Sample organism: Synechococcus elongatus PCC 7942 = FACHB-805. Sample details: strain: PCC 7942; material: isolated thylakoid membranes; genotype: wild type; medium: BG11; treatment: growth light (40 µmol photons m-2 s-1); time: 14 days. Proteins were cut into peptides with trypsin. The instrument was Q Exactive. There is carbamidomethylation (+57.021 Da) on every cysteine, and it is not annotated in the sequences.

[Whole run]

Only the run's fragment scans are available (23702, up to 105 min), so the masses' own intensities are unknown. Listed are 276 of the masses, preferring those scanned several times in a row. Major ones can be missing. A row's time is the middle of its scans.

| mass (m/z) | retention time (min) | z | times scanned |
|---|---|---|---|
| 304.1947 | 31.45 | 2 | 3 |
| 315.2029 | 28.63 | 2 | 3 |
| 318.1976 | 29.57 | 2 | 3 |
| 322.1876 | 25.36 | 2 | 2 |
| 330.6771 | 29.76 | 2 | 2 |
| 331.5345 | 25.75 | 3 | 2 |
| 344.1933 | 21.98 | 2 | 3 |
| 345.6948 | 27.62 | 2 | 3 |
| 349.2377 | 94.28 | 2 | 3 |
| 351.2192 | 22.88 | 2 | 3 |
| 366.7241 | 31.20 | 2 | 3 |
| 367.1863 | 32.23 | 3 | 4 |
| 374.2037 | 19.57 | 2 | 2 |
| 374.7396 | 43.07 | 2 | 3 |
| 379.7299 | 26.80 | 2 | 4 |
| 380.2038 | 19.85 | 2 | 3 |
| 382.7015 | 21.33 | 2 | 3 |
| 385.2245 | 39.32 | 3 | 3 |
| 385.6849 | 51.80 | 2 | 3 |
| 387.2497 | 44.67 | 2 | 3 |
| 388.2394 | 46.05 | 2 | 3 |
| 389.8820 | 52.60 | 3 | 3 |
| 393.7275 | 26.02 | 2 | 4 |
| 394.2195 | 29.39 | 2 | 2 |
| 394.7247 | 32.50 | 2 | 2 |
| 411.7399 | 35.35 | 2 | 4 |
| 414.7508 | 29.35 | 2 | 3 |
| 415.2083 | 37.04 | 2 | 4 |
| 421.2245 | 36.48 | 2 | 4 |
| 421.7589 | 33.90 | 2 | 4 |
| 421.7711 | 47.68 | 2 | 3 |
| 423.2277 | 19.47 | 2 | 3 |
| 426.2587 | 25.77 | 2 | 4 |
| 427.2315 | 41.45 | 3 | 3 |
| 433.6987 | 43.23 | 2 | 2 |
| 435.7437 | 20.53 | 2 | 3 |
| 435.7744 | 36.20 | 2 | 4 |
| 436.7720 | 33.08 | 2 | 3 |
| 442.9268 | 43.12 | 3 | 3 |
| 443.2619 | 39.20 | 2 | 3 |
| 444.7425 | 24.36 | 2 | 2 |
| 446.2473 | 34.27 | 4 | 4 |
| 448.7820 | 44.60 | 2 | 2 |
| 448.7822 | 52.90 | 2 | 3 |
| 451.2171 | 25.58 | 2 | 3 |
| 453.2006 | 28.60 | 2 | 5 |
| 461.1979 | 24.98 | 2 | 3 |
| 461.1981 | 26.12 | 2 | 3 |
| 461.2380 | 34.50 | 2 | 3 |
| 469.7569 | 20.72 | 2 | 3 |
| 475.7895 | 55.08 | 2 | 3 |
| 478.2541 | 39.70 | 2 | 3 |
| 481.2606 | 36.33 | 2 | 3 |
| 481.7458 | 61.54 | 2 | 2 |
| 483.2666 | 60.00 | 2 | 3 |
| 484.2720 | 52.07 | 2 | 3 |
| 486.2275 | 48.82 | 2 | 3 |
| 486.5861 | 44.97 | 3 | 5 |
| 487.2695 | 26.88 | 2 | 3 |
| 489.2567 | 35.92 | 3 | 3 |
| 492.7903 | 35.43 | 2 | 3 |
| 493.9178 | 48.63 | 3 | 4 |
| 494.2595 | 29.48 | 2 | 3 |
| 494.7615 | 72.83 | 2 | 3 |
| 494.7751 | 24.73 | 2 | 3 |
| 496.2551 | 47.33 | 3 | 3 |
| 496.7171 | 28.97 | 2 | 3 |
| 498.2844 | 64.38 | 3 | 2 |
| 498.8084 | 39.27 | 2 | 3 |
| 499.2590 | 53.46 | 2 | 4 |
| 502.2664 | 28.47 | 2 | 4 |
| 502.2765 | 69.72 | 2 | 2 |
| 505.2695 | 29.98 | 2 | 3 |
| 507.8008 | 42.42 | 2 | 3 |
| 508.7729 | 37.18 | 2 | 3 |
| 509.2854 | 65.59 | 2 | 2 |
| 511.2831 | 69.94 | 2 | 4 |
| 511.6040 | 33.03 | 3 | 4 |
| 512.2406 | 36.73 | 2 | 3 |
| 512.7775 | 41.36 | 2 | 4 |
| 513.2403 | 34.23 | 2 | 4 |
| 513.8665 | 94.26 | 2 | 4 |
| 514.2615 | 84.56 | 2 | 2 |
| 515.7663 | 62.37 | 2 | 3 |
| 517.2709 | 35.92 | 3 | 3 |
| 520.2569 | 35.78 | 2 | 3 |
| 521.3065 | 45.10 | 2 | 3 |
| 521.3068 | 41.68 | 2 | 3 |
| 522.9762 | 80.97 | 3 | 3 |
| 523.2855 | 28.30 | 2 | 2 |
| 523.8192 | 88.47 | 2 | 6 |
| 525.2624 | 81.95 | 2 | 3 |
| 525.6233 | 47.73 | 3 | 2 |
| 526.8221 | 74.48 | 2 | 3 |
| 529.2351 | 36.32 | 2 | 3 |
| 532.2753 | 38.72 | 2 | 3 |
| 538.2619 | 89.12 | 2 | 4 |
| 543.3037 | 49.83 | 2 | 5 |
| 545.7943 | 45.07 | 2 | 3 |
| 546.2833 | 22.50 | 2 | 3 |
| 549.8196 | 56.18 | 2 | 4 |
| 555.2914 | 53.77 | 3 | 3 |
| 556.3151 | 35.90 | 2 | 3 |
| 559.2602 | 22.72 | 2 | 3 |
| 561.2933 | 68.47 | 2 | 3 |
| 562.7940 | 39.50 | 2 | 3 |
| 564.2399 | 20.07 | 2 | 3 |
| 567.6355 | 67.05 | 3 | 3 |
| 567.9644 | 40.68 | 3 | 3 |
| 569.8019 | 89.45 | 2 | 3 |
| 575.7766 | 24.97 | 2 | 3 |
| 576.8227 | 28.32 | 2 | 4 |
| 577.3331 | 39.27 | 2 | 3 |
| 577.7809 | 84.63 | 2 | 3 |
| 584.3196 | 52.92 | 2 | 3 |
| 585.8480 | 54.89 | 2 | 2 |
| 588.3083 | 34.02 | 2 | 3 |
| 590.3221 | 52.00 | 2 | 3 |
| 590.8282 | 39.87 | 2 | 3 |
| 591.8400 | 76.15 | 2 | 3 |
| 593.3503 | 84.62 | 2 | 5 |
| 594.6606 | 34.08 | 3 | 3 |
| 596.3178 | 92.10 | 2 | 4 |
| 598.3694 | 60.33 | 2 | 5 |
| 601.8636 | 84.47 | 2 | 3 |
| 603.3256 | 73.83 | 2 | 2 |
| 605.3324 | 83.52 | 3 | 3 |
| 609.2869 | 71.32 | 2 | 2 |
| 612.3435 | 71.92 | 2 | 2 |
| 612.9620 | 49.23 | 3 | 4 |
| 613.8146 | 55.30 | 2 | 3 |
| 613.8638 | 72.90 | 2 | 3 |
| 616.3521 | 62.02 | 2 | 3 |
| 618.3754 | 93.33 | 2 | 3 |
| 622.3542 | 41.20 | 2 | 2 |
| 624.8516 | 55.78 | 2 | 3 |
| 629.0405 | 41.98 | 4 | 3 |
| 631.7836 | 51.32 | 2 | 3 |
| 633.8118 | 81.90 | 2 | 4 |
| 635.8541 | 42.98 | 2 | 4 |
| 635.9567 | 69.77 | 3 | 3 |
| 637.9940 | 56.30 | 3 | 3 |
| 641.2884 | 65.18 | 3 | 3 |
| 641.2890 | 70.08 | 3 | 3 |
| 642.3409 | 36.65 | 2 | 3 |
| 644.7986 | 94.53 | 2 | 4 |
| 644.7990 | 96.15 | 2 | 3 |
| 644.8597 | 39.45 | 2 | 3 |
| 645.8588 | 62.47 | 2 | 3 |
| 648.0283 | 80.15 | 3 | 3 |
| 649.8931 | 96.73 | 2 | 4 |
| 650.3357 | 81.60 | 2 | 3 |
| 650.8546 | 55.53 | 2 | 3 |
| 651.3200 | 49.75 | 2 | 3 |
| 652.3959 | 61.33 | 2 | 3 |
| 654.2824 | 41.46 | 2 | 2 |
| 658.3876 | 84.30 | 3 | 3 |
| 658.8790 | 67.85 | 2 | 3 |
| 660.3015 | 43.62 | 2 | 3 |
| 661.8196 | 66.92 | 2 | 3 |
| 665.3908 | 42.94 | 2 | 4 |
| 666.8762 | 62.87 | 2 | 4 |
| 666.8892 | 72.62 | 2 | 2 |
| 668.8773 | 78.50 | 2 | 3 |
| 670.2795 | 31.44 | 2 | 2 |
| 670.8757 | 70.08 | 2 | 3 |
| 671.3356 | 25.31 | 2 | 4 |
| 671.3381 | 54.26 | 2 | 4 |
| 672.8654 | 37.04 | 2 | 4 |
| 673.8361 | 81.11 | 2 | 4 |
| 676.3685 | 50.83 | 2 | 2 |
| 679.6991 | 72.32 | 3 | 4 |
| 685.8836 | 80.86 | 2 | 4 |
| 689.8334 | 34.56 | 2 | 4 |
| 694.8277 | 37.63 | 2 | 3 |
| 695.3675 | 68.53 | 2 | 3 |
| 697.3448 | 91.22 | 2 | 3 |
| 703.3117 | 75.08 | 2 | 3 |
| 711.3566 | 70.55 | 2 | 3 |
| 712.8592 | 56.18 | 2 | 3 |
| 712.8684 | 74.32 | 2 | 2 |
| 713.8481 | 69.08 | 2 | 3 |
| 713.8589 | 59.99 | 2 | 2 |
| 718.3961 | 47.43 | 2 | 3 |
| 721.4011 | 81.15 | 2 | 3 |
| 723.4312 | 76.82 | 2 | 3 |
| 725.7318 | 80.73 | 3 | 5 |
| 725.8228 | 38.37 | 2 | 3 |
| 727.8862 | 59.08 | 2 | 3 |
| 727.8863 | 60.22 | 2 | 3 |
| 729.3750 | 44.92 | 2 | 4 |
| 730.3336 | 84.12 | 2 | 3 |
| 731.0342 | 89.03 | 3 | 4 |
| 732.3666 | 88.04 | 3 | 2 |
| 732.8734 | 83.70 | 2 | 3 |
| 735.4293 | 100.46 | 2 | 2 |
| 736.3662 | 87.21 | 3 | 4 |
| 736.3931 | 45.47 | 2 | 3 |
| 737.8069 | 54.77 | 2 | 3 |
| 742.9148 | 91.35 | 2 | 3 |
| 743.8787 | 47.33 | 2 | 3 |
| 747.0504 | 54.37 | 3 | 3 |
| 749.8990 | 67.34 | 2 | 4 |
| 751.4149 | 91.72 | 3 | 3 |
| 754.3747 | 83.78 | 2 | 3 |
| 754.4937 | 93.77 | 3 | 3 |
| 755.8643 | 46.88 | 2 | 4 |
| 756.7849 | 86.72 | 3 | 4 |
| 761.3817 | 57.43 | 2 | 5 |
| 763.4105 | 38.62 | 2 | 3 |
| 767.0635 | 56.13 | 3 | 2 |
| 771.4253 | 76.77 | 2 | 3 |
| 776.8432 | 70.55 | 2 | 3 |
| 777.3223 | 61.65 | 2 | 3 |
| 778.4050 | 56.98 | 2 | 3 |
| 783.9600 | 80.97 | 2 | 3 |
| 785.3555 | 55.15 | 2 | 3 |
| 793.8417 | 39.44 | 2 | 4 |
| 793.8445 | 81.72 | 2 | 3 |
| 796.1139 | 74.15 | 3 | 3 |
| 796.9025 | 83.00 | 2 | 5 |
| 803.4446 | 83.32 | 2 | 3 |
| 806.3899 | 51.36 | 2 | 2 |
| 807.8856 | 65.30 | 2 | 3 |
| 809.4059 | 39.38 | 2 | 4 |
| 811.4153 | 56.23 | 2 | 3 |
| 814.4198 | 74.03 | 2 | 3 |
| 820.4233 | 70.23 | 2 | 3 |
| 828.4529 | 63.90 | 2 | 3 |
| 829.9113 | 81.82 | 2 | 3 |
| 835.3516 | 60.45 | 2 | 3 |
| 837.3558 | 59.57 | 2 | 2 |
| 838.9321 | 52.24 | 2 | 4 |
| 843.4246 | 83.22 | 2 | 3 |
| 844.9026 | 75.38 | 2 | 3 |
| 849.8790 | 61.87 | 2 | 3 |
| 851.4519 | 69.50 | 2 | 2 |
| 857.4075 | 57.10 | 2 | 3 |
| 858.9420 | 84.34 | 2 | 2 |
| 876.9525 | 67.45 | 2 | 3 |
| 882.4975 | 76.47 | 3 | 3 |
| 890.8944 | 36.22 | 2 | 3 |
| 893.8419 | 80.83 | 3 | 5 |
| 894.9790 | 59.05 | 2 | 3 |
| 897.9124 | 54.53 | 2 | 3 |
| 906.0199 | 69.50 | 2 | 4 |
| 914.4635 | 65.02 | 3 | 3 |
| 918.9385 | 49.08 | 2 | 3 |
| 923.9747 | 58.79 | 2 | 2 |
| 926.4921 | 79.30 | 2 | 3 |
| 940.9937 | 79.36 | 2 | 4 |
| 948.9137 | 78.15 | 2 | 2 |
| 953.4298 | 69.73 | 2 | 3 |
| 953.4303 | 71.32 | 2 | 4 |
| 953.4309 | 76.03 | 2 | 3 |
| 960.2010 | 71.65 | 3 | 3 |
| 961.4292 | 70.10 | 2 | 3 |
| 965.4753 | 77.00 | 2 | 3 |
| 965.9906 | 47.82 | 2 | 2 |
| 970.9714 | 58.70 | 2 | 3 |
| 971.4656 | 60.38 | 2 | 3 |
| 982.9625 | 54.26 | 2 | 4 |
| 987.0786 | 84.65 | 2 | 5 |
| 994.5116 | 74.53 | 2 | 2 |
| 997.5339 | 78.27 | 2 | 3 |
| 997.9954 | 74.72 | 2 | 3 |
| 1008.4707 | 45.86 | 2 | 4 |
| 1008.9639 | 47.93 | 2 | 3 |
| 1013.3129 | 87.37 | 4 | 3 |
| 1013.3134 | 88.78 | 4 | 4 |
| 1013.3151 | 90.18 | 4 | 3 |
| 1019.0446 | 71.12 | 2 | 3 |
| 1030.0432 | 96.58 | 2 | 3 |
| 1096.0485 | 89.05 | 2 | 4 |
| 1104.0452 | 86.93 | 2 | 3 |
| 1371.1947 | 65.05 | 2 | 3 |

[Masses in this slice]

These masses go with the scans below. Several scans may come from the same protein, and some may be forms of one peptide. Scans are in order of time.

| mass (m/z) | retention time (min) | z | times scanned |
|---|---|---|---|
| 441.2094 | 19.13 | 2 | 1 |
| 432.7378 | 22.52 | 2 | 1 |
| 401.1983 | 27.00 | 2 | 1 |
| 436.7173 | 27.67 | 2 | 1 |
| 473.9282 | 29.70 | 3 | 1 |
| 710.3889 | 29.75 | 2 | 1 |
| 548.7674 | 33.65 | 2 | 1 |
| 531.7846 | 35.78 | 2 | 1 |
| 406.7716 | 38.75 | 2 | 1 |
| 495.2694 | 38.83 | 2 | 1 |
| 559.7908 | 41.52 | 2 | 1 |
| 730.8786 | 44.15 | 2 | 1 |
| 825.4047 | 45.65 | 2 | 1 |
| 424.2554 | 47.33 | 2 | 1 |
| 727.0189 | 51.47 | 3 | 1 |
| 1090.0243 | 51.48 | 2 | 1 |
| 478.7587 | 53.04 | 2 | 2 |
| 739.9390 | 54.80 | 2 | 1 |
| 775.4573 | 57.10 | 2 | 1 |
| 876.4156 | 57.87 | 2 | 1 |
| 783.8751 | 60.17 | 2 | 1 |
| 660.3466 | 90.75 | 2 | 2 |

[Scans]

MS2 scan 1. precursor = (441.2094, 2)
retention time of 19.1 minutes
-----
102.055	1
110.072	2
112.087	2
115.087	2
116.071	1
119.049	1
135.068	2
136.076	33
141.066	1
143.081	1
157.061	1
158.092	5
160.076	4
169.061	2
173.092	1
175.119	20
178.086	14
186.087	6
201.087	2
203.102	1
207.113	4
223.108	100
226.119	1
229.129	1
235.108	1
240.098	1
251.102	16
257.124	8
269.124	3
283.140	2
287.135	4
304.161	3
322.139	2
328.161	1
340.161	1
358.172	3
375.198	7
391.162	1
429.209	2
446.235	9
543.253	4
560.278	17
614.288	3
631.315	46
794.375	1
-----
Fragment ions: 175.119 (y1 +R), 304.161 (y2 +E), 375.198 (y3 +A), 446.235 (y4 +A), 560.278 (y5 +N), 631.315 (y6 +A), 794.375 (y7 +Y), 251.102 (b2 +SY), 322.139 (b3 +A), 158.092 (y1-NH3), 287.135 (y2-NH3), 358.172 (y3-NH3), 429.209 (y4-NH3), 543.253 (y5-NH3), 614.288 (y6-NH3), 223.108 (a2), 115.087 (internal AA-CO), 143.081 (internal AA), 173.092 (internal AE-CO), 186.087 (internal AN), 201.087 (internal AE), 207.113 (internal YA-CO), 235.108 (internal YA), 257.124 (internal ANA), 328.161 (internal ANAA), 102.055 (imm E), 112.087 (imm R-NH3), 136.076 (imm Y)
Match: SYANAAER
Posterior probability: 99%
Protein: Phycobiliprotein ApcE (apcE, P28035)

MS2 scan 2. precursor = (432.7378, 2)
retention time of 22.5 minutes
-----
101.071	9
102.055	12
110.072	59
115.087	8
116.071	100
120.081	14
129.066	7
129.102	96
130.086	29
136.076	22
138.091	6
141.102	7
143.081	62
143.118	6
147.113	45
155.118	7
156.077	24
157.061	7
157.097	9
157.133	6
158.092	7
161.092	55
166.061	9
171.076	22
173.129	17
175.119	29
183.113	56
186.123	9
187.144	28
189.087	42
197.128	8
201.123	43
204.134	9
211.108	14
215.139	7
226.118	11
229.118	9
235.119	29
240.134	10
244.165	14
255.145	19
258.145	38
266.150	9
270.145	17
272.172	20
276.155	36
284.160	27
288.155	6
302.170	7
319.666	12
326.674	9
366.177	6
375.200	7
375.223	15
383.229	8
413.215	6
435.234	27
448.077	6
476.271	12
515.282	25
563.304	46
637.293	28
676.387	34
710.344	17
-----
Fragment ions: 147.113 (y1 +K), 276.155 (y2 +E), 375.223 (y3 +V), 476.271 (y4 +T), 563.304 (y5 +S), 676.387 (y6 +L), 189.087 (b2 +ST), 302.170 (b3 +L), 129.102 (y1-H2O), 130.086 (y1-NH3), 258.145 (y2-H2O), 171.076 (b2-H2O), 284.160 (b3-H2O), 161.092 (a2), 270.145 (internal STV-H2O), 288.155 (internal STV), 102.055 (imm E)
Match: STLSTVEK
Posterior probability: 99%
Protein: Phycobiliprotein ApcE (apcE, P28035)

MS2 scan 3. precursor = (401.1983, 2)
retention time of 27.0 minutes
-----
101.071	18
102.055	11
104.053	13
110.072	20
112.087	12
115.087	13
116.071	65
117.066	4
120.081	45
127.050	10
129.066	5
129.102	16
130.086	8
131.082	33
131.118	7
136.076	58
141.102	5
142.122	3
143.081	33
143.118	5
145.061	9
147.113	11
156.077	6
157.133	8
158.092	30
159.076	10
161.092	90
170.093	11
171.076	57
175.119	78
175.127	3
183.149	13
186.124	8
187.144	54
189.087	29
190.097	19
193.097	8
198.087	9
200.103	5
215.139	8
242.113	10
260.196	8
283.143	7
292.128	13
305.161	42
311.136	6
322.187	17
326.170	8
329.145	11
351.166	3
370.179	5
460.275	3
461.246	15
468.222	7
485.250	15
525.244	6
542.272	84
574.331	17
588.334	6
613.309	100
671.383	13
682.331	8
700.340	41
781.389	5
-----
Fragment ions: 175.119 (y1 +R), 322.187 (y2 +F), 485.250 (y3 +Y), 542.272 (y4 +G), 613.309 (y5 +A), 700.340 (y6 +S), 189.087 (b2 +TS), 158.092 (y1-NH3), 305.161 (y2-NH3), 468.222 (y3-NH3), 525.244 (y4-NH3), 682.331 (y6-H2O), 171.076 (b2-H2O), 242.113 (b3-H2O), 161.092 (a2), 101.071 (internal AG-CO), 129.066 (internal AG), 131.082 (internal SA-CO), 159.076 (internal SA), 283.143 (internal YF-CO), 292.128 (internal AGY), 311.136 (internal YF), 112.087 (imm R-NH3), 120.081 (imm F), 136.076 (imm Y)
Match: TSAGYFR
Posterior probability: 99%
Protein: Phycobiliprotein ApcE (apcE, P28035)

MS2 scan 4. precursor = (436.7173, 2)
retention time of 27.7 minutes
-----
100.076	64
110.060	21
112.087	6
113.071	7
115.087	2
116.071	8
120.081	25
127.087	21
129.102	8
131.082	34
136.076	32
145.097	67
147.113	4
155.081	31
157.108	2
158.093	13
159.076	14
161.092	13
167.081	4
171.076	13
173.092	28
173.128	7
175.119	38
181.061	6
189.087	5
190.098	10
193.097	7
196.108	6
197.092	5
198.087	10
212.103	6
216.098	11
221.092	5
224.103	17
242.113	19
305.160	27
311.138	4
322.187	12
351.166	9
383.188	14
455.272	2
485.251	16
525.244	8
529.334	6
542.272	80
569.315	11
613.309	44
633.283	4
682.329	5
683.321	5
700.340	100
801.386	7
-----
Compared with scan 3, the neutral mass is about 71.04 Da heavier. Recurring here: scan 3's y1, y2, y3, y4, y5 and y6.
Fragment ions: 175.119 (y1 +R), 322.187 (y2 +F), 485.251 (y3 +Y), 542.272 (y4 +G), 613.309 (y5 +A), 700.340 (y6 +S), 801.386 (y7 +T), 173.092 (b2 +AT), 157.108 (y1-H2O), 158.093 (y1-NH3), 305.160 (y2-NH3), 525.244 (y4-NH3), 682.329 (y6-H2O), 683.321 (y6-NH3), 155.081 (b2-H2O), 242.113 (b3-H2O), 145.097 (a2), 131.082 (internal SA-CO), 159.076 (internal SA), 161.092 (internal TS-CO), 171.076 (internal TS-H2O), 189.087 (internal TS), 193.097 (internal GY-CO), 198.087 (internal SAG-H2O), 216.098 (internal SAG), 221.092 (internal GY), 311.138 (internal YF), 112.087 (imm R-NH3), 120.081 (imm F), 136.076 (imm Y)
Match: ATSAGYFR
Posterior probability: 99%
Protein: Phycobiliprotein ApcE (apcE, P28035)

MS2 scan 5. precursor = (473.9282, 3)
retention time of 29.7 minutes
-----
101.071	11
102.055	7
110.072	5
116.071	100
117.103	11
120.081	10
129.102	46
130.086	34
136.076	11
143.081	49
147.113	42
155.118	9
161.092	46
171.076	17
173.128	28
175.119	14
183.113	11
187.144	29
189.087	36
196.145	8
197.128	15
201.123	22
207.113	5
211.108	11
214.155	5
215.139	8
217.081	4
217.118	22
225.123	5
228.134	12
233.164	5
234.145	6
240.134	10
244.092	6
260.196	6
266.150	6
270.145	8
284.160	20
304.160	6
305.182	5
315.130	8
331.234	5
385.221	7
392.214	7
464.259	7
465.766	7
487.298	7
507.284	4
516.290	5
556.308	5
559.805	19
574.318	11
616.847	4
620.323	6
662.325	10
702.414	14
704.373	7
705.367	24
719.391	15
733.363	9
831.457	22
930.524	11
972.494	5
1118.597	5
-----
Relative to scan 2, the neutral mass is about 555.30 Da heavier. The peaks in common include scan 2's b2 and y1. Moved by the same mass: scan 2's y2 to 831.457 (y7 here), y3 to 930.524 (y8 here), y5 to 1118.597 (y10 here).
Fragment ions: 147.113 (y1 +K), 260.196 (y2 +I), 331.234 (y3 +A), 574.318 (y5 +NE), 702.414 (y6 +K), 831.457 (y7 +E), 930.524 (y8 +V), 465.766 (y8^2+), 516.290 (y9^2+ +T), 1118.597 (y10 +S), 559.805 (y10^2+), 189.087 (b2 +ST), 129.102 (y1-H2O), 130.086 (y1-NH3), 556.308 (y5-H2O), 507.284 (y9-H2O^2+), 171.076 (b2-H2O), 284.160 (b3-H2O), 161.092 (a2), 315.130 (internal NEA), 102.055 (imm E)
Match: STLSTVEKNEAIK
Posterior probability: 99%
Protein: Phycobiliprotein ApcE (apcE, P28035)

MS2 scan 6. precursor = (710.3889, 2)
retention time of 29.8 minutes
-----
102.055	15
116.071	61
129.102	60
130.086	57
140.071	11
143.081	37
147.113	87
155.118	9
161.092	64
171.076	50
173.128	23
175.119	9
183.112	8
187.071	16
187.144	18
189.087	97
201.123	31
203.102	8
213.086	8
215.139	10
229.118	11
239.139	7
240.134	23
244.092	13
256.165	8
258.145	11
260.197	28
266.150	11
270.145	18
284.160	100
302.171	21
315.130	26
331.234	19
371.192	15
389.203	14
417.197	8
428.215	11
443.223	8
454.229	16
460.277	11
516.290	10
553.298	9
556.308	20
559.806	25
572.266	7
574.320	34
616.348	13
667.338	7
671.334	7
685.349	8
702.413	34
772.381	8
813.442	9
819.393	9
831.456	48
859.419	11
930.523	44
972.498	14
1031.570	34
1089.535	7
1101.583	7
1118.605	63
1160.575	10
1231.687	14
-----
The same neutral mass as scan 5, at another charge and at about the same time. Recurring here: that scan's y3, y5, y6, y7, y8, y9^2+, y10 and y10^2+.
Fragment ions: 147.113 (y1 +K), 260.197 (y2 +I), 331.234 (y3 +A), 460.277 (y4 +E), 574.320 (y5 +N), 702.413 (y6 +K), 831.456 (y7 +E), 930.523 (y8 +V), 1031.570 (y9 +T), 516.290 (y9^2+), 1118.605 (y10 +S), 559.806 (y10^2+), 1231.687 (y11 +L), 616.348 (y11^2+), 189.087 (b2 +ST), 302.171 (b3 +L), 389.203 (b4 +S), 1089.535 (b10), 1160.575 (b11 +A), 129.102 (y1-H2O), 130.086 (y1-NH3), 556.308 (y5-H2O), 813.442 (y7-H2O), 1101.583 (y10-NH3), 171.076 (b2-H2O), 284.160 (b3-H2O), 371.192 (b4-H2O), 161.092 (a2), 173.128 (internal LS-CO), 183.112 (internal LS-H2O), 187.144 (internal TL-CO), 201.123 (internal LS), 215.139 (internal TL), 229.118 (internal VE), 240.134 (internal EK-H2O), 244.092 (internal NE), 258.145 (internal EK), 315.130 (internal NEA), 417.197 (internal STVE), 428.215 (internal NEAI), 443.223 (internal KNEA), 102.055 (imm E)
Match: STLSTVEKNEAIK
Posterior probability: 99%
Protein: Phycobiliprotein ApcE (apcE, P28035)

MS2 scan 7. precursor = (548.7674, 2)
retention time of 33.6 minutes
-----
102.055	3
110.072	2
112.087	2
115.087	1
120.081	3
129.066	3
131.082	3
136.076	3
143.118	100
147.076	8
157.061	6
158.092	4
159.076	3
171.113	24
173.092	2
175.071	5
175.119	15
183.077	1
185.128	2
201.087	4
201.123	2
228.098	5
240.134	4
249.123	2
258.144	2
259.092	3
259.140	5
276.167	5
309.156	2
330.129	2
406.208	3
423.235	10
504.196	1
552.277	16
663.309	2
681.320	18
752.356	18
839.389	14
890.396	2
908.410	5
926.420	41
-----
Fragment ions: 175.119 (y1 +R), 276.167 (y2 +T), 423.235 (y3 +F), 552.277 (y4 +E), 681.320 (y5 +E), 752.356 (y6 +A), 839.389 (y7 +S), 926.420 (y8 +S), 171.113 (b2 +GI), 258.144 (b3 +S), 158.092 (y1-NH3), 259.140 (y2-NH3), 406.208 (y3-NH3), 663.309 (y5-H2O), 908.410 (y8-H2O), 240.134 (b3-H2O), 143.118 (a2), 131.082 (internal SA-CO), 147.076 (internal SS-CO), 157.061 (internal SS-H2O), 159.076 (internal SA), 173.092 (internal AE-CO), 175.071 (internal SS), 183.077 (internal AE-H2O), 201.087 (internal AE), 201.123 (internal IS), 249.123 (internal FT), 259.092 (internal EE), 330.129 (internal AEE), 102.055 (imm E), 112.087 (imm R-NH3), 120.081 (imm F)
Match: GISSAEEFTR
Posterior probability: 99%
Protein: Phycobiliprotein ApcE (apcE, P28035)

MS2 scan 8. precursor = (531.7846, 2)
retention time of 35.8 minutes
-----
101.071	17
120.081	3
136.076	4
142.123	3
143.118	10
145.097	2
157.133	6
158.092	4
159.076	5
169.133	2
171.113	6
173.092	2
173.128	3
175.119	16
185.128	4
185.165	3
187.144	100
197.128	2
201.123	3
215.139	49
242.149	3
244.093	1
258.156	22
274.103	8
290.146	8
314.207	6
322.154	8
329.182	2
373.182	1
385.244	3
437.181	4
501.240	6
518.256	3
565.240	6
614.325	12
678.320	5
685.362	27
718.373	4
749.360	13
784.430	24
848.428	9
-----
Fragment ions: 175.119 (y1 +R), 322.154 (y2 +M(+15.99)), 437.181 (y3 +D), 565.240 (y4 +Q), 678.320 (y5 +L), 749.360 (y6 +A), 848.428 (y7 +V), 215.139 (b2 +TL), 314.207 (b3 +V), 385.244 (b4 +A), 158.092 (y1-NH3), 258.156 (y2-CH4SO), 373.182 (y3-CH4SO), 501.240 (y4-CH4SO), 614.325 (y5-CH4SO), 685.362 (y6-CH4SO), 784.430 (y7-CH4SO), 197.128 (b2-H2O), 187.144 (a2), 143.118 (internal VA-CO), 157.133 (internal AL-CO), 171.113 (internal VA), 185.128 (internal AL), 242.149 (internal LQ), 244.093 (internal QD), 101.071 (imm Q)
Match: TLVALQDM(+15.99)R
Posterior probability: 99%
Protein: Phycobiliprotein ApcE (apcE, P28035)

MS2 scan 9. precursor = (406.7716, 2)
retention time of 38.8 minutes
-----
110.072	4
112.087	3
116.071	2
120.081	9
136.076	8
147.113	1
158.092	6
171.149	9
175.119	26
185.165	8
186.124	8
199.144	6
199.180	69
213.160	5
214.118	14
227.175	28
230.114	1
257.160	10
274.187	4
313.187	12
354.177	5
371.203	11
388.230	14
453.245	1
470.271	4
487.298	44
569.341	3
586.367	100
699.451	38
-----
Fragment ions: 175.119 (y1 +R), 274.187 (y2 +V), 388.230 (y3 +N), 487.298 (y4 +V), 586.367 (y5 +V), 699.451 (y6 +L), 227.175 (b2 +IL), 158.092 (y1-NH3), 257.160 (y2-NH3), 371.203 (y3-NH3), 470.271 (y4-NH3), 569.341 (y5-NH3), 199.180 (a2), 171.149 (internal VV-CO), 185.165 (internal LV-CO), 186.124 (internal VN-CO), 199.144 (internal VV), 213.160 (internal LV), 214.118 (internal VN), 313.187 (internal VVN), 112.087 (imm R-NH3)
Match: ILVVNVR
Posterior probability: 99%
Protein: Phycobiliprotein ApcE (apcE, P28035)

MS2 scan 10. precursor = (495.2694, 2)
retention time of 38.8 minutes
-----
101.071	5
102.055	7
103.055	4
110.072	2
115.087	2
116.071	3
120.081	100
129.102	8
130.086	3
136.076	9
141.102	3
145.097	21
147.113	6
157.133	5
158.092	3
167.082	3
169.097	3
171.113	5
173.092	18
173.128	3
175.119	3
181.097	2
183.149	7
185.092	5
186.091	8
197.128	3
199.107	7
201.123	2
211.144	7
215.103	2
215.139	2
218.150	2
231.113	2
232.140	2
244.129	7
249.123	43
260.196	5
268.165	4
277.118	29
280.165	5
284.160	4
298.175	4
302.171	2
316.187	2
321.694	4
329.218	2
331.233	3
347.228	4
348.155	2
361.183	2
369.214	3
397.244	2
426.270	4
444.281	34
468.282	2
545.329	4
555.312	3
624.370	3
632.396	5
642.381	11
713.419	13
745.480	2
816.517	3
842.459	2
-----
Fragment ions: 147.113 (y1 +K), 260.196 (y2 +L), 347.228 (y3 +S), 444.281 (y4 +P), 545.329 (y5 +T), 642.381 (y6 +P), 321.694 (y6^2+), 713.419 (y7 +A), 842.459 (y8 +E), 277.118 (b2 +FE), 348.155 (b3 +A), 129.102 (y1-H2O), 130.086 (y1-NH3), 329.218 (y3-H2O), 426.270 (y4-H2O), 624.370 (y6-H2O), 249.123 (a2), 141.102 (internal AP-CO), 167.082 (internal PS-H2O), 169.097 (internal AP), 171.113 (internal PT-CO), 173.128 (internal SL-CO), 181.097 (internal PT-H2O), 185.092 (internal PS), 199.107 (internal PT), 201.123 (internal SL), 280.165 (internal PSL-H2O), 298.175 (internal PSL), 102.055 (imm E), 120.081 (imm F)
Match: FEAPTPSLK
Posterior probability: 99%
Protein: Phycobiliprotein ApcE (apcE, P28035)

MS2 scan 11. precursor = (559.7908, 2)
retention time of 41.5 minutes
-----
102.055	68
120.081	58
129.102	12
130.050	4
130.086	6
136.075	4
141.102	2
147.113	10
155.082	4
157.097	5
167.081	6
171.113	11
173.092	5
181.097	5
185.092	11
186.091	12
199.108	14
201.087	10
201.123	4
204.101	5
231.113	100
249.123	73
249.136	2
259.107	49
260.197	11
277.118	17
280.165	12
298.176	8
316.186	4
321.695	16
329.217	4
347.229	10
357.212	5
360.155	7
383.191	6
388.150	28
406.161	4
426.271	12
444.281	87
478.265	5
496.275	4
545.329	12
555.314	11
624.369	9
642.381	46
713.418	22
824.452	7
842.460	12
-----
Against scan 10, the neutral mass is about 129.04 Da heavier. Shared peaks include that scan's y2, y3, y4, y5, y6, y6^2+, y7 and y8. Moved by the same mass: scan 10's b2 to 406.161 (b3 here).
Fragment ions: 147.113 (y1 +K), 260.197 (y2 +L), 347.229 (y3 +S), 444.281 (y4 +P), 545.329 (y5 +T), 642.381 (y6 +P), 321.695 (y6^2+), 713.418 (y7 +A), 357.212 (y7^2+), 842.460 (y8 +E), 277.118 (b2 +EF), 406.161 (b3 +E), 129.102 (y1-H2O), 130.086 (y1-NH3), 329.217 (y3-H2O), 426.271 (y4-H2O), 624.369 (y6-H2O), 824.452 (y8-H2O), 259.107 (b2-H2O), 388.150 (b3-H2O), 102.055 (a1), 249.123 (a2), 157.097 (internal PS-CO), 167.081 (internal PS-H2O), 171.113 (internal PT-CO), 173.092 (internal EA-CO), 181.097 (internal PT-H2O), 185.092 (internal PS), 199.108 (internal PT), 201.087 (internal EA), 201.123 (internal SL), 280.165 (internal PSL-H2O), 298.176 (internal PSL), 383.191 (internal PTPS), 496.275 (internal PTPSL), 120.081 (imm F)
Match: EFEAPTPSLK
Posterior probability: 99%
Protein: Phycobiliprotein ApcE (apcE, P28035)

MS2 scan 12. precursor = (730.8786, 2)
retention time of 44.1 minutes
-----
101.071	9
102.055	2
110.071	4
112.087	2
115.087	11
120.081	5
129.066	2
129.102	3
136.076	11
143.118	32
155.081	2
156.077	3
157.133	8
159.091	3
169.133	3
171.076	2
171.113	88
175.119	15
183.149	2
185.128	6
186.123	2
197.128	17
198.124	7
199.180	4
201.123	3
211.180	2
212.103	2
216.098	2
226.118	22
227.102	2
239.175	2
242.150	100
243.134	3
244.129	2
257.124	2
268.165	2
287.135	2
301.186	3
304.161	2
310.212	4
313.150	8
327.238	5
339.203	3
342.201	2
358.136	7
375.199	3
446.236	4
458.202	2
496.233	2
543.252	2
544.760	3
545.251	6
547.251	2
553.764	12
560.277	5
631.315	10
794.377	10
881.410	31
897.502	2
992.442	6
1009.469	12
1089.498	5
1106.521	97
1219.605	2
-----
Relative to scan 1, the neutral mass is about 579.34 Da heavier. The peaks in common include scan 1's y1, y2, y3, y4, y5, y6 and y7.
Fragment ions: 175.119 (y1 +R), 304.161 (y2 +E), 375.199 (y3 +A), 446.236 (y4 +A), 560.277 (y5 +N), 631.315 (y6 +A), 794.377 (y7 +Y), 881.410 (y8 +S), 1009.469 (y9 +Q), 1106.521 (y10 +P), 553.764 (y10^2+), 1219.605 (y11 +L), 171.113 (b2 +GL), 242.150 (b3 +A), 287.135 (y2-NH3), 543.252 (y5-NH3), 992.442 (y9-NH3), 496.233 (y9-H2O^2+), 1089.498 (y10-NH3), 544.760 (y10-H2O^2+), 545.251 (y10-NH3^2+), 143.118 (a2), 157.133 (internal LA-CO), 185.128 (internal LA), 198.124 (internal PQ-CO), 216.098 (internal QS), 226.118 (internal PQ), 257.124 (internal ANA), 313.150 (internal PQS), 339.203 (internal LPQ), 547.251 (internal PQSYA), 101.071 (imm Q), 102.055 (imm E), 112.087 (imm R-NH3), 136.076 (imm Y)
Match: GLALPQSYANAAER
Posterior probability: 99%
Protein: Phycobiliprotein ApcE (apcE, P28035)

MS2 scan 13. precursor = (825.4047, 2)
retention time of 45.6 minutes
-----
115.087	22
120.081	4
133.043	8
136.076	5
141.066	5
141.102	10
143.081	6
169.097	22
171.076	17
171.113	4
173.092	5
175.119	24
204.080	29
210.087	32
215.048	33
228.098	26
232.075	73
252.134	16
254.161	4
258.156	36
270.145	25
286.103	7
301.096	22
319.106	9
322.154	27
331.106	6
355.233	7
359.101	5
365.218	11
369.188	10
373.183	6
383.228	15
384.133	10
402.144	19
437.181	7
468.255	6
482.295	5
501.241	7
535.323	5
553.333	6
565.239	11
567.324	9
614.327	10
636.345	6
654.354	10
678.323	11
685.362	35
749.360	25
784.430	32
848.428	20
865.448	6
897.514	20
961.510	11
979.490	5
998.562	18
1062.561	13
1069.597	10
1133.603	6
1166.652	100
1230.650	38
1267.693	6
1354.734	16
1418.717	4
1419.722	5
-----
Against scan 8, the neutral mass is about 587.24 Da heavier. Shared peaks include that scan's y1, y2, y3, y4, y5, y6 and y7.
Fragment ions: 175.119 (y1 +R), 322.154 (y2 +M(+15.99)), 437.181 (y3 +D), 565.239 (y4 +Q), 678.323 (y5 +L), 749.360 (y6 +A), 848.428 (y7 +V), 961.510 (y8 +L), 1062.561 (y9 +T), 1133.603 (y10 +A), 1230.650 (y11 +P), 1418.717 (y13 +ST), 232.075 (b2 +AC), 319.106 (b3 +S), 258.156 (y2-CH4SO), 373.183 (y3-CH4SO), 501.241 (y4-CH4SO), 614.327 (y5-CH4SO), 685.362 (y6-CH4SO), 784.430 (y7-CH4SO), 897.514 (y8-CH4SO), 998.562 (y9-CH4SO), 1069.597 (y10-CH4SO), 1166.652 (y11-CH4SO), 1267.693 (y12-CH4SO), 1354.734 (y13-CH4SO), 301.096 (b3-H2O), 402.144 (b4-H2O), 204.080 (a2), 252.134 (internal TPA-H2O), 270.145 (internal TPA), 383.228 (internal PATL), 482.295 (internal PATLV), 553.333 (internal PATLVA), 133.043 (imm C(cam)), 1419.722 (y13 13C)
Match: ACSTPATLVALQDM(+15.99)R
Posterior probability: 99%
Protein: Phycobiliprotein ApcE (apcE, P28035)

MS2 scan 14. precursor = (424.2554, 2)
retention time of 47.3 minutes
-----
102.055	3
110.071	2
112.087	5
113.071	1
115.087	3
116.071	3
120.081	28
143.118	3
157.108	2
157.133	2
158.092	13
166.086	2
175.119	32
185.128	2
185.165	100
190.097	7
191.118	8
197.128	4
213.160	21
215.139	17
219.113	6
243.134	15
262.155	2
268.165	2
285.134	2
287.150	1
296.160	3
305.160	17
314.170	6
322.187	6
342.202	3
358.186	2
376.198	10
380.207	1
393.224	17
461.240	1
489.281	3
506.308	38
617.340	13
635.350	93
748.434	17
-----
Fragment ions: 175.119 (y1 +R), 322.187 (y2 +F), 393.224 (y3 +A), 506.308 (y4 +L), 635.350 (y5 +E), 748.434 (y6 +I), 213.160 (b2 +VI), 342.202 (b3 +E), 157.108 (y1-H2O), 158.092 (y1-NH3), 305.160 (y2-NH3), 376.198 (y3-NH3), 489.281 (y4-NH3), 617.340 (y5-H2O), 185.165 (a2), 157.133 (internal LA-CO), 185.128 (internal LA), 191.118 (internal AF-CO), 215.139 (internal IE-CO), 219.113 (internal AF), 243.134 (internal IE), 296.160 (internal ELA-H2O), 314.170 (internal ELA), 461.240 (internal ELAF), 102.055 (imm E), 112.087 (imm R-NH3), 120.081 (imm F)
Match: VIELAFR
Posterior probability: 99%
Protein: Phycobiliprotein ApcE (apcE, P28035)

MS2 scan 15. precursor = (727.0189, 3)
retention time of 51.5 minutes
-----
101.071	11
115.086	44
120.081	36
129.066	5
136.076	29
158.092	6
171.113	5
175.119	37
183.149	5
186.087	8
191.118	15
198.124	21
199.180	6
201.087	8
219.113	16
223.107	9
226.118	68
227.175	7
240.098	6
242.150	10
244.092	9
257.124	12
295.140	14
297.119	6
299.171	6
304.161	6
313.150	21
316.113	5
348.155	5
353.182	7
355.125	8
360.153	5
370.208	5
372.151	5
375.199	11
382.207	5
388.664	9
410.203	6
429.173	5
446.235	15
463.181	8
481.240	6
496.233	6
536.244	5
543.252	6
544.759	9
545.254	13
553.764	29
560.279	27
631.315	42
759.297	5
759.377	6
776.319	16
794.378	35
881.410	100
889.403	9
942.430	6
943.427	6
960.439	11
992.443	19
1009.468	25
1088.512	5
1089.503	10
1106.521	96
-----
Against scan 12, the neutral mass is about 718.29 Da heavier. Recurring here: that scan's y4, y5, y6, y7, y8, y9, y10 and y10^2+. Shifted by that mass: that scan's b2 to 889.403 (b8 here), b3 to 960.439 (b9 here).
Fragment ions: 175.119 (y1 +R), 304.161 (y2 +E), 375.199 (y3 +A), 446.235 (y4 +A), 560.279 (y5 +N), 631.315 (y6 +A), 794.378 (y7 +Y), 881.410 (y8 +S), 1009.468 (y9 +Q), 1106.521 (y10 +P), 553.764 (y10^2+), 219.113 (b2 +FA), 348.155 (b3 +E), 463.181 (b4 +D), 776.319 (b7 +QQG), 889.403 (b8 +L), 960.439 (b9 +A), 158.092 (y1-NH3), 543.252 (y5-NH3), 992.443 (y9-NH3), 496.233 (y9-H2O^2+), 1088.512 (y10-H2O), 1089.503 (y10-NH3), 544.759 (y10-H2O^2+), 545.254 (y10-NH3^2+), 759.297 (b7-NH3), 942.430 (b9-H2O), 191.118 (a2), 171.113 (internal GL), 186.087 (internal QG), 198.124 (internal PQ-CO), 201.087 (internal AE), 226.118 (internal PQ), 242.150 (internal GLA), 244.092 (internal DQ), 257.124 (internal QQ), 295.140 (internal PQS-H2O), 299.171 (internal QGL), 313.150 (internal PQS), 316.113 (internal AED), 370.208 (internal QGLA), 372.151 (internal DQQ), 429.173 (internal DQQG), 101.071 (imm Q), 120.081 (imm F), 136.076 (imm Y), 943.427 (b9-H2O 13C)
Match: FAEDQQGLALPQSYANAAER
Posterior probability: 99%
Protein: Phycobiliprotein ApcE (apcE, P28035)

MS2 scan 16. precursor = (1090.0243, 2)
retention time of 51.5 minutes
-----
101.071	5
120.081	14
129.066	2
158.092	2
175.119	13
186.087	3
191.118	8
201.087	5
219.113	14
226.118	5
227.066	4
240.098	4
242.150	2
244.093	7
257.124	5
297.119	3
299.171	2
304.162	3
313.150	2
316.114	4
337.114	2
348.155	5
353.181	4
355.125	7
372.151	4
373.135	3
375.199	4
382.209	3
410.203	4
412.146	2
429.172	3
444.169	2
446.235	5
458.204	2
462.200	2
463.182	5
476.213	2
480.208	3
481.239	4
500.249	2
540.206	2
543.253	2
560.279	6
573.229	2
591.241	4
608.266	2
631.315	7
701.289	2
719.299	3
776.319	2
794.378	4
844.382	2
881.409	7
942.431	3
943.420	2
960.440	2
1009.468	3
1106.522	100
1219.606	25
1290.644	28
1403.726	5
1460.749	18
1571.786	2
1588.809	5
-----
Same neutral mass as scan 15, at another charge and at about the same time. The peaks in common include that scan's y3, y4, y5, y6, y7, y8, y9 and y10.
Fragment ions: 175.119 (y1 +R), 304.162 (y2 +E), 375.199 (y3 +A), 446.235 (y4 +A), 560.279 (y5 +N), 631.315 (y6 +A), 794.378 (y7 +Y), 881.409 (y8 +S), 1009.468 (y9 +Q), 1106.522 (y10 +P), 1219.606 (y11 +L), 1290.644 (y12 +A), 1403.726 (y13 +L), 1460.749 (y14 +G), 1588.809 (y15 +Q), 219.113 (b2 +FA), 348.155 (b3 +E), 463.182 (b4 +D), 591.241 (b5 +Q), 719.299 (b6 +Q), 776.319 (b7 +G), 960.440 (b9 +LA), 158.092 (y1-NH3), 543.253 (y5-NH3), 1571.786 (y15-NH3), 573.229 (b5-H2O), 701.289 (b6-H2O), 942.431 (b9-H2O), 943.420 (b9-NH3), 191.118 (a2), 186.087 (internal QG), 201.087 (internal AE), 226.118 (internal PQ), 242.150 (internal GLA), 244.093 (internal DQ), 257.124 (internal QQ), 299.171 (internal QGL), 313.150 (internal PQS), 316.114 (internal AED), 355.125 (internal EDQ-H2O), 372.151 (internal DQQ), 373.135 (internal EDQ), 429.172 (internal DQQG), 444.169 (internal AEDQ), 476.213 (internal PQSY), 101.071 (imm Q), 120.081 (imm F)
Match: FAEDQQGLALPQSYANAAER
Posterior probability: 99%
Protein: Phycobiliprotein ApcE (apcE, P28035)

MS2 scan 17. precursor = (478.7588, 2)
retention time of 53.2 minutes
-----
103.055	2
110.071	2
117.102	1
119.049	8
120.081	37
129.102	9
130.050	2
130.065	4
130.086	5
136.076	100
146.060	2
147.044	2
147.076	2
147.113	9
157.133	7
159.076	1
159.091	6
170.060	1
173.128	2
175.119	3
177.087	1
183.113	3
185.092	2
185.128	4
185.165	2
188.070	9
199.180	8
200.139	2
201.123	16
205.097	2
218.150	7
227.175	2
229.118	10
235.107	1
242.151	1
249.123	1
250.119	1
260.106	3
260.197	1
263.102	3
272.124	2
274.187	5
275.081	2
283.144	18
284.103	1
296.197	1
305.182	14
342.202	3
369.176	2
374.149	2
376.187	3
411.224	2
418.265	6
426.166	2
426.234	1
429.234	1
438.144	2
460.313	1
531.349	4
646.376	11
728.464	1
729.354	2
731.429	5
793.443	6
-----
Fragment ions: 147.113 (y1 +K), 218.150 (y2 +A), 305.182 (y3 +S), 418.265 (y4 +L), 531.349 (y5 +L), 646.376 (y6 +D), 793.443 (y7 +F), 426.166 (b3 +YFD), 129.102 (y1-H2O), 130.086 (y1-NH3), 200.139 (y2-H2O), 201.123 (y2-NH3), 283.144 (a2), 159.076 (internal SA), 199.180 (internal LL-CO), 227.175 (internal LL), 229.118 (internal DL), 235.107 (internal FD-CO), 263.102 (internal FD), 342.202 (internal DLL), 376.187 (internal FDL), 429.234 (internal DLLS), 120.081 (imm F), 136.076 (imm Y)
Match: YFDLLSAK
Posterior probability: 99%
Protein: Phycobiliprotein ApcE (apcE, P28035)

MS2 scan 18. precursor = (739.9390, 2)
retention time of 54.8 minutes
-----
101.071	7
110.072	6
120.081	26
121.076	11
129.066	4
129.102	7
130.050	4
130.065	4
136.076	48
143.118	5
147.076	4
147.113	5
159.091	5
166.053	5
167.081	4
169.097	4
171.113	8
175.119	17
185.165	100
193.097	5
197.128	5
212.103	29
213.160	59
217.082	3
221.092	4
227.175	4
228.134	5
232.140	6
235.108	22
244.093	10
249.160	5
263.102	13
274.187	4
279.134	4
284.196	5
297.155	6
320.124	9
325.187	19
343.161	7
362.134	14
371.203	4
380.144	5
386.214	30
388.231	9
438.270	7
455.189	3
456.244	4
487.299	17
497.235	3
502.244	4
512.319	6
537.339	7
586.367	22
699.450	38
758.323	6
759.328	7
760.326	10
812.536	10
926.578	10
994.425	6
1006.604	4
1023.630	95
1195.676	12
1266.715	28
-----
Compared with scan 9, this peptide measures about 666.33 Da heavier. Recurring here: scan 9's y1, y2, y3, y4, y5 and y6.
Fragment ions: 175.119 (y1 +R), 274.187 (y2 +V), 388.231 (y3 +N), 487.299 (y4 +V), 586.367 (y5 +V), 699.450 (y6 +L), 812.536 (y7 +I), 926.578 (y8 +N), 1023.630 (y9 +P), 512.319 (y9^2+), 1195.676 (y11 +GD), 1266.715 (y12 +A), 213.160 (b2 +IV), 284.196 (b3 +A), 456.244 (b5 +GD), 371.203 (y3-NH3), 1006.604 (y9-NH3), 185.165 (a2), 101.071 (internal AG-CO), 129.066 (internal AG), 143.118 (internal VA-CO), 171.113 (internal VA), 212.103 (internal PN), 227.175 (internal IL), 228.134 (internal NI), 244.093 (internal AGD), 325.187 (internal PNI), 343.161 (internal VAGD), 438.270 (internal PNIL), 537.339 (internal PNILV)
Match: IVAGDPNILVVNVR
Posterior probability: 99%
Protein: Phycobiliprotein ApcE (apcE, P28035)

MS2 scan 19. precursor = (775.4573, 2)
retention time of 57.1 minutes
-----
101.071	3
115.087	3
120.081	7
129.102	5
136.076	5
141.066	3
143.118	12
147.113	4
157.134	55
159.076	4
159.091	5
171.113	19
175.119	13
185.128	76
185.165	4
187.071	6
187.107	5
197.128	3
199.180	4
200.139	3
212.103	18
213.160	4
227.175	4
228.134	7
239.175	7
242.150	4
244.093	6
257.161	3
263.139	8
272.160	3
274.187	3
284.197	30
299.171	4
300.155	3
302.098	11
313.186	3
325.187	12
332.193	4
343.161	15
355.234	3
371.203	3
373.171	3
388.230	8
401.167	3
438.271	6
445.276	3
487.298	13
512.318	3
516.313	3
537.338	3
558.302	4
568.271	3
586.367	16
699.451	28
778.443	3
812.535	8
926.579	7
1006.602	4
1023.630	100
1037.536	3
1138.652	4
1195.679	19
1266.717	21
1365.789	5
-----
Compared with scan 18, the neutral mass is about 71.04 Da heavier. The peaks in common include scan 18's y5, y6, y7, y8, y9, y9^2+, y11 and y12. Moved by the same mass: that scan's b2 to 284.197 (b3 here), b3 to 355.234 (b4 here).
Fragment ions: 175.119 (y1 +R), 274.187 (y2 +V), 388.230 (y3 +N), 487.298 (y4 +V), 586.367 (y5 +V), 699.451 (y6 +L), 812.535 (y7 +I), 926.579 (y8 +N), 1023.630 (y9 +P), 512.318 (y9^2+), 1138.652 (y10 +D), 1195.679 (y11 +G), 1266.717 (y12 +A), 1365.789 (y13 +V), 185.128 (b2 +AI), 284.197 (b3 +V), 355.234 (b4 +A), 257.161 (y2-NH3), 371.203 (y3-NH3), 1006.602 (y9-NH3), 157.134 (a2), 143.118 (internal VA-CO), 171.113 (internal VA), 185.165 (internal IV-CO), 199.180 (internal IL-CO), 200.139 (internal NI-CO), 212.103 (internal PN), 213.160 (internal IV), 227.175 (internal IL), 228.134 (internal NI), 244.093 (internal AGD), 313.186 (internal VVN), 325.187 (internal PNI), 343.161 (internal VAGD), 438.271 (internal PNIL), 537.338 (internal PNILV)
Match: AIVAGDPNILVVNVR
Posterior probability: 99%
Protein: Phycobiliprotein ApcE (apcE, P28035)

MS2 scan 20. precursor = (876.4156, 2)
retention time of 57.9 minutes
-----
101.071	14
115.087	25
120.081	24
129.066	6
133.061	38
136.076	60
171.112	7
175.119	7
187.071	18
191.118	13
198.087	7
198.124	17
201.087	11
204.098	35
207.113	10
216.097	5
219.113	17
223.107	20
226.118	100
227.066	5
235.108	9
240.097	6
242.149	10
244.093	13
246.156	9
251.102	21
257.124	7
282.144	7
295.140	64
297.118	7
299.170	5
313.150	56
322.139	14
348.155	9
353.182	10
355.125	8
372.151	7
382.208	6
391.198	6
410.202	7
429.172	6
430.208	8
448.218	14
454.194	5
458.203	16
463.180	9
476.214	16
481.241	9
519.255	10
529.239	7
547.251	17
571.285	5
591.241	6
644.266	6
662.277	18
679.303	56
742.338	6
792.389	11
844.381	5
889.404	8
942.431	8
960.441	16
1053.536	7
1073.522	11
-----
Against scan 16, the neutral mass is about 427.22 Da lighter. Shared peaks include that scan's b2, b3, b4, b5 and b9. Shifted by that mass: that scan's y5 to 133.061 (y1 here), y6 to 204.098 (y2 here), y8 to 454.194 (y4 here), y10 to 679.303 (y6 here), y11 to 792.389 (y7 here).
Fragment ions: 133.061 (y1 +N), 204.098 (y2 +A), 454.194 (y4 +SY), 679.303 (y6 +PQ), 792.389 (y7 +L), 219.113 (b2 +FA), 348.155 (b3 +E), 463.180 (b4 +D), 591.241 (b5 +Q), 889.404 (b8 +QGL), 960.441 (b9 +A), 1073.522 (b10 +L), 187.071 (y2-NH3), 662.277 (y6-NH3), 942.431 (b9-H2O), 191.118 (a2), 242.149 (internal GLA), 295.140 (internal PQS-H2O), 299.170 (internal QGL), 313.150 (internal PQS), 322.139 (internal SYA), 372.151 (internal DQQ), 429.172 (internal DQQG), 476.214 (internal PQSY), 547.251 (internal PQSYA), 101.071 (imm Q), 120.081 (imm F), 136.076 (imm Y)
Match: FAEDQQGLALPQSYAN
Posterior probability: 99%
Protein: Phycobiliprotein ApcE (apcE, P28035)

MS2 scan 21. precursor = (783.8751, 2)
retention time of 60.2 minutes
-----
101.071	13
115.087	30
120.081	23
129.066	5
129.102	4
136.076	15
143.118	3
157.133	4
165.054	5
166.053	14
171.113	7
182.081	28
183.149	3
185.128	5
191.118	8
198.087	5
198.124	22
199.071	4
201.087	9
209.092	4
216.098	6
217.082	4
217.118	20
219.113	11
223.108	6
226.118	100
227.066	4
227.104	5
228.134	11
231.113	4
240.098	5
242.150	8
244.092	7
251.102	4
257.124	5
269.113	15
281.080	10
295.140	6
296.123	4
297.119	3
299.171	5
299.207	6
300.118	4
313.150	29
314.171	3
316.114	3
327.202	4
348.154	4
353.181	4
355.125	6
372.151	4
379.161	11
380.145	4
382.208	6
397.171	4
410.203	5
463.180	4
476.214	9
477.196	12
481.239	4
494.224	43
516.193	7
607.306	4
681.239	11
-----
Compared with scan 20, the neutral mass is about 185.08 Da lighter. The peaks in common include that scan's b2, b3 and b4. Moved by the same mass: that scan's y4 to 269.113 (y2 here), y6 to 494.224 (y4 here), y7 to 607.306 (y5 here).
Fragment ions: 182.081 (y1 +Y), 269.113 (y2 +S), 397.171 (y3 +Q), 494.224 (y4 +P), 607.306 (y5 +L), 219.113 (b2 +FA), 348.154 (b3 +E), 463.180 (b4 +D), 251.102 (y2-H2O), 379.161 (y3-H2O), 380.145 (y3-NH3), 476.214 (y4-H2O), 477.196 (y4-NH3), 191.118 (a2), 242.150 (internal GLA), 295.140 (internal PQS-H2O), 299.171 (internal QGL), 313.150 (internal PQS), 316.114 (internal AED), 372.151 (internal DQQ), 101.071 (imm Q), 120.081 (imm F), 136.076 (imm Y)
Match: FAEDQQGLALPQSY
Posterior probability: 99%
Protein: Phycobiliprotein ApcE (apcE, P28035)

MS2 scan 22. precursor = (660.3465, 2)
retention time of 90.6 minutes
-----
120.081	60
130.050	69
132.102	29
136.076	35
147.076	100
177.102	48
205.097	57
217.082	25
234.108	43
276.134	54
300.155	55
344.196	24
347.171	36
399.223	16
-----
Fragment ions: 147.076 (y1 +Q), 234.108 (y2 +S), 205.097 (b2 +GF), 276.134 (b3 +A), 347.171 (b4 +A), 130.050 (y1-NH3), 217.082 (y2-NH3), 177.102 (a2), 300.155 (internal IDA), 399.223 (internal DALV), 120.081 (imm F)
Match: GFAALIDALVDSQ
Posterior probability: 90%
Protein: Phycobiliprotein ApcE (apcE, P28035)

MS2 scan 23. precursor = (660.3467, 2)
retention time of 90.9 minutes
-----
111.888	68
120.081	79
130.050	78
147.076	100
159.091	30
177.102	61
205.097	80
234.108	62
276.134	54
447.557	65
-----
Same precursor as scan 22 and at about the same time. Shared peaks include that scan's b2, b3, y1 and y2.
Fragment ions: 147.076 (y1 +Q), 234.108 (y2 +S), 205.097 (b2 +GF), 276.134 (b3 +A), 130.050 (y1-NH3), 177.102 (a2), 120.081 (imm F)
Match: GFAALIDALVDSQ
Posterior probability: 70%
Other candidates: something unlisted (confidence 30%)
Protein: Phycobiliprotein ApcE (apcE, P28035), if the peptide is right

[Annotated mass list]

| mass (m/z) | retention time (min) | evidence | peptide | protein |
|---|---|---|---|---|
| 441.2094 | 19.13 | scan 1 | SYANAAER | apcE |
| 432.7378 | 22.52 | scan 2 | STLSTVEK | apcE |
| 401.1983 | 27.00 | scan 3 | TSAGYFR | apcE |
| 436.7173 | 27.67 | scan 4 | ATSAGYFR | apcE |
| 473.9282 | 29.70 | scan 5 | STLSTVEKNEAIK | apcE |
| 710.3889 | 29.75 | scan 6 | STLSTVEKNEAIK | apcE |
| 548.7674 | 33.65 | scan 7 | GISSAEEFTR | apcE |
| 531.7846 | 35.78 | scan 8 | TLVALQDM(+15.99)R | apcE |
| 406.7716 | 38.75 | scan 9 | ILVVNVR | apcE |
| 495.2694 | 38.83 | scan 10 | FEAPTPSLK | apcE |
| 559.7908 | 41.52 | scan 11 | EFEAPTPSLK | apcE |
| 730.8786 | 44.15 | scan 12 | GLALPQSYANAAER | apcE |
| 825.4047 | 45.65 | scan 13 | ACSTPATLVALQDM(+15.99)R | apcE |
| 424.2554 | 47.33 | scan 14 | VIELAFR | apcE |
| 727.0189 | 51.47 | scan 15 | FAEDQQGLALPQSYANAAER | apcE |
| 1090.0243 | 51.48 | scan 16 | FAEDQQGLALPQSYANAAER | apcE |
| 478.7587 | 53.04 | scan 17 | YFDLLSAK | apcE |
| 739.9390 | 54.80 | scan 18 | IVAGDPNILVVNVR | apcE |
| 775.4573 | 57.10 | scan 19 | AIVAGDPNILVVNVR | apcE |
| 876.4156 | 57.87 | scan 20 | FAEDQQGLALPQSYAN | apcE |
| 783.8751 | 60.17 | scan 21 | FAEDQQGLALPQSY | apcE |
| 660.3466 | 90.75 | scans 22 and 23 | GFAALIDALVDSQ | apcE |

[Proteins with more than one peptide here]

- Scans 1, 2, 3, 4, 5, 6, 7, 8, 9, 10, 11, 12, 13, 14, 15, 16, 17, 18, 19, 20, 21 and 22: 20 peptides of Phycobiliprotein ApcE (apcE, P28035). These scans cover residues 172-186, 195-217, 236-245, 250-269, 277-289, 348-354 and 360-390 of its 705 residues. Scan 23 may belong here too.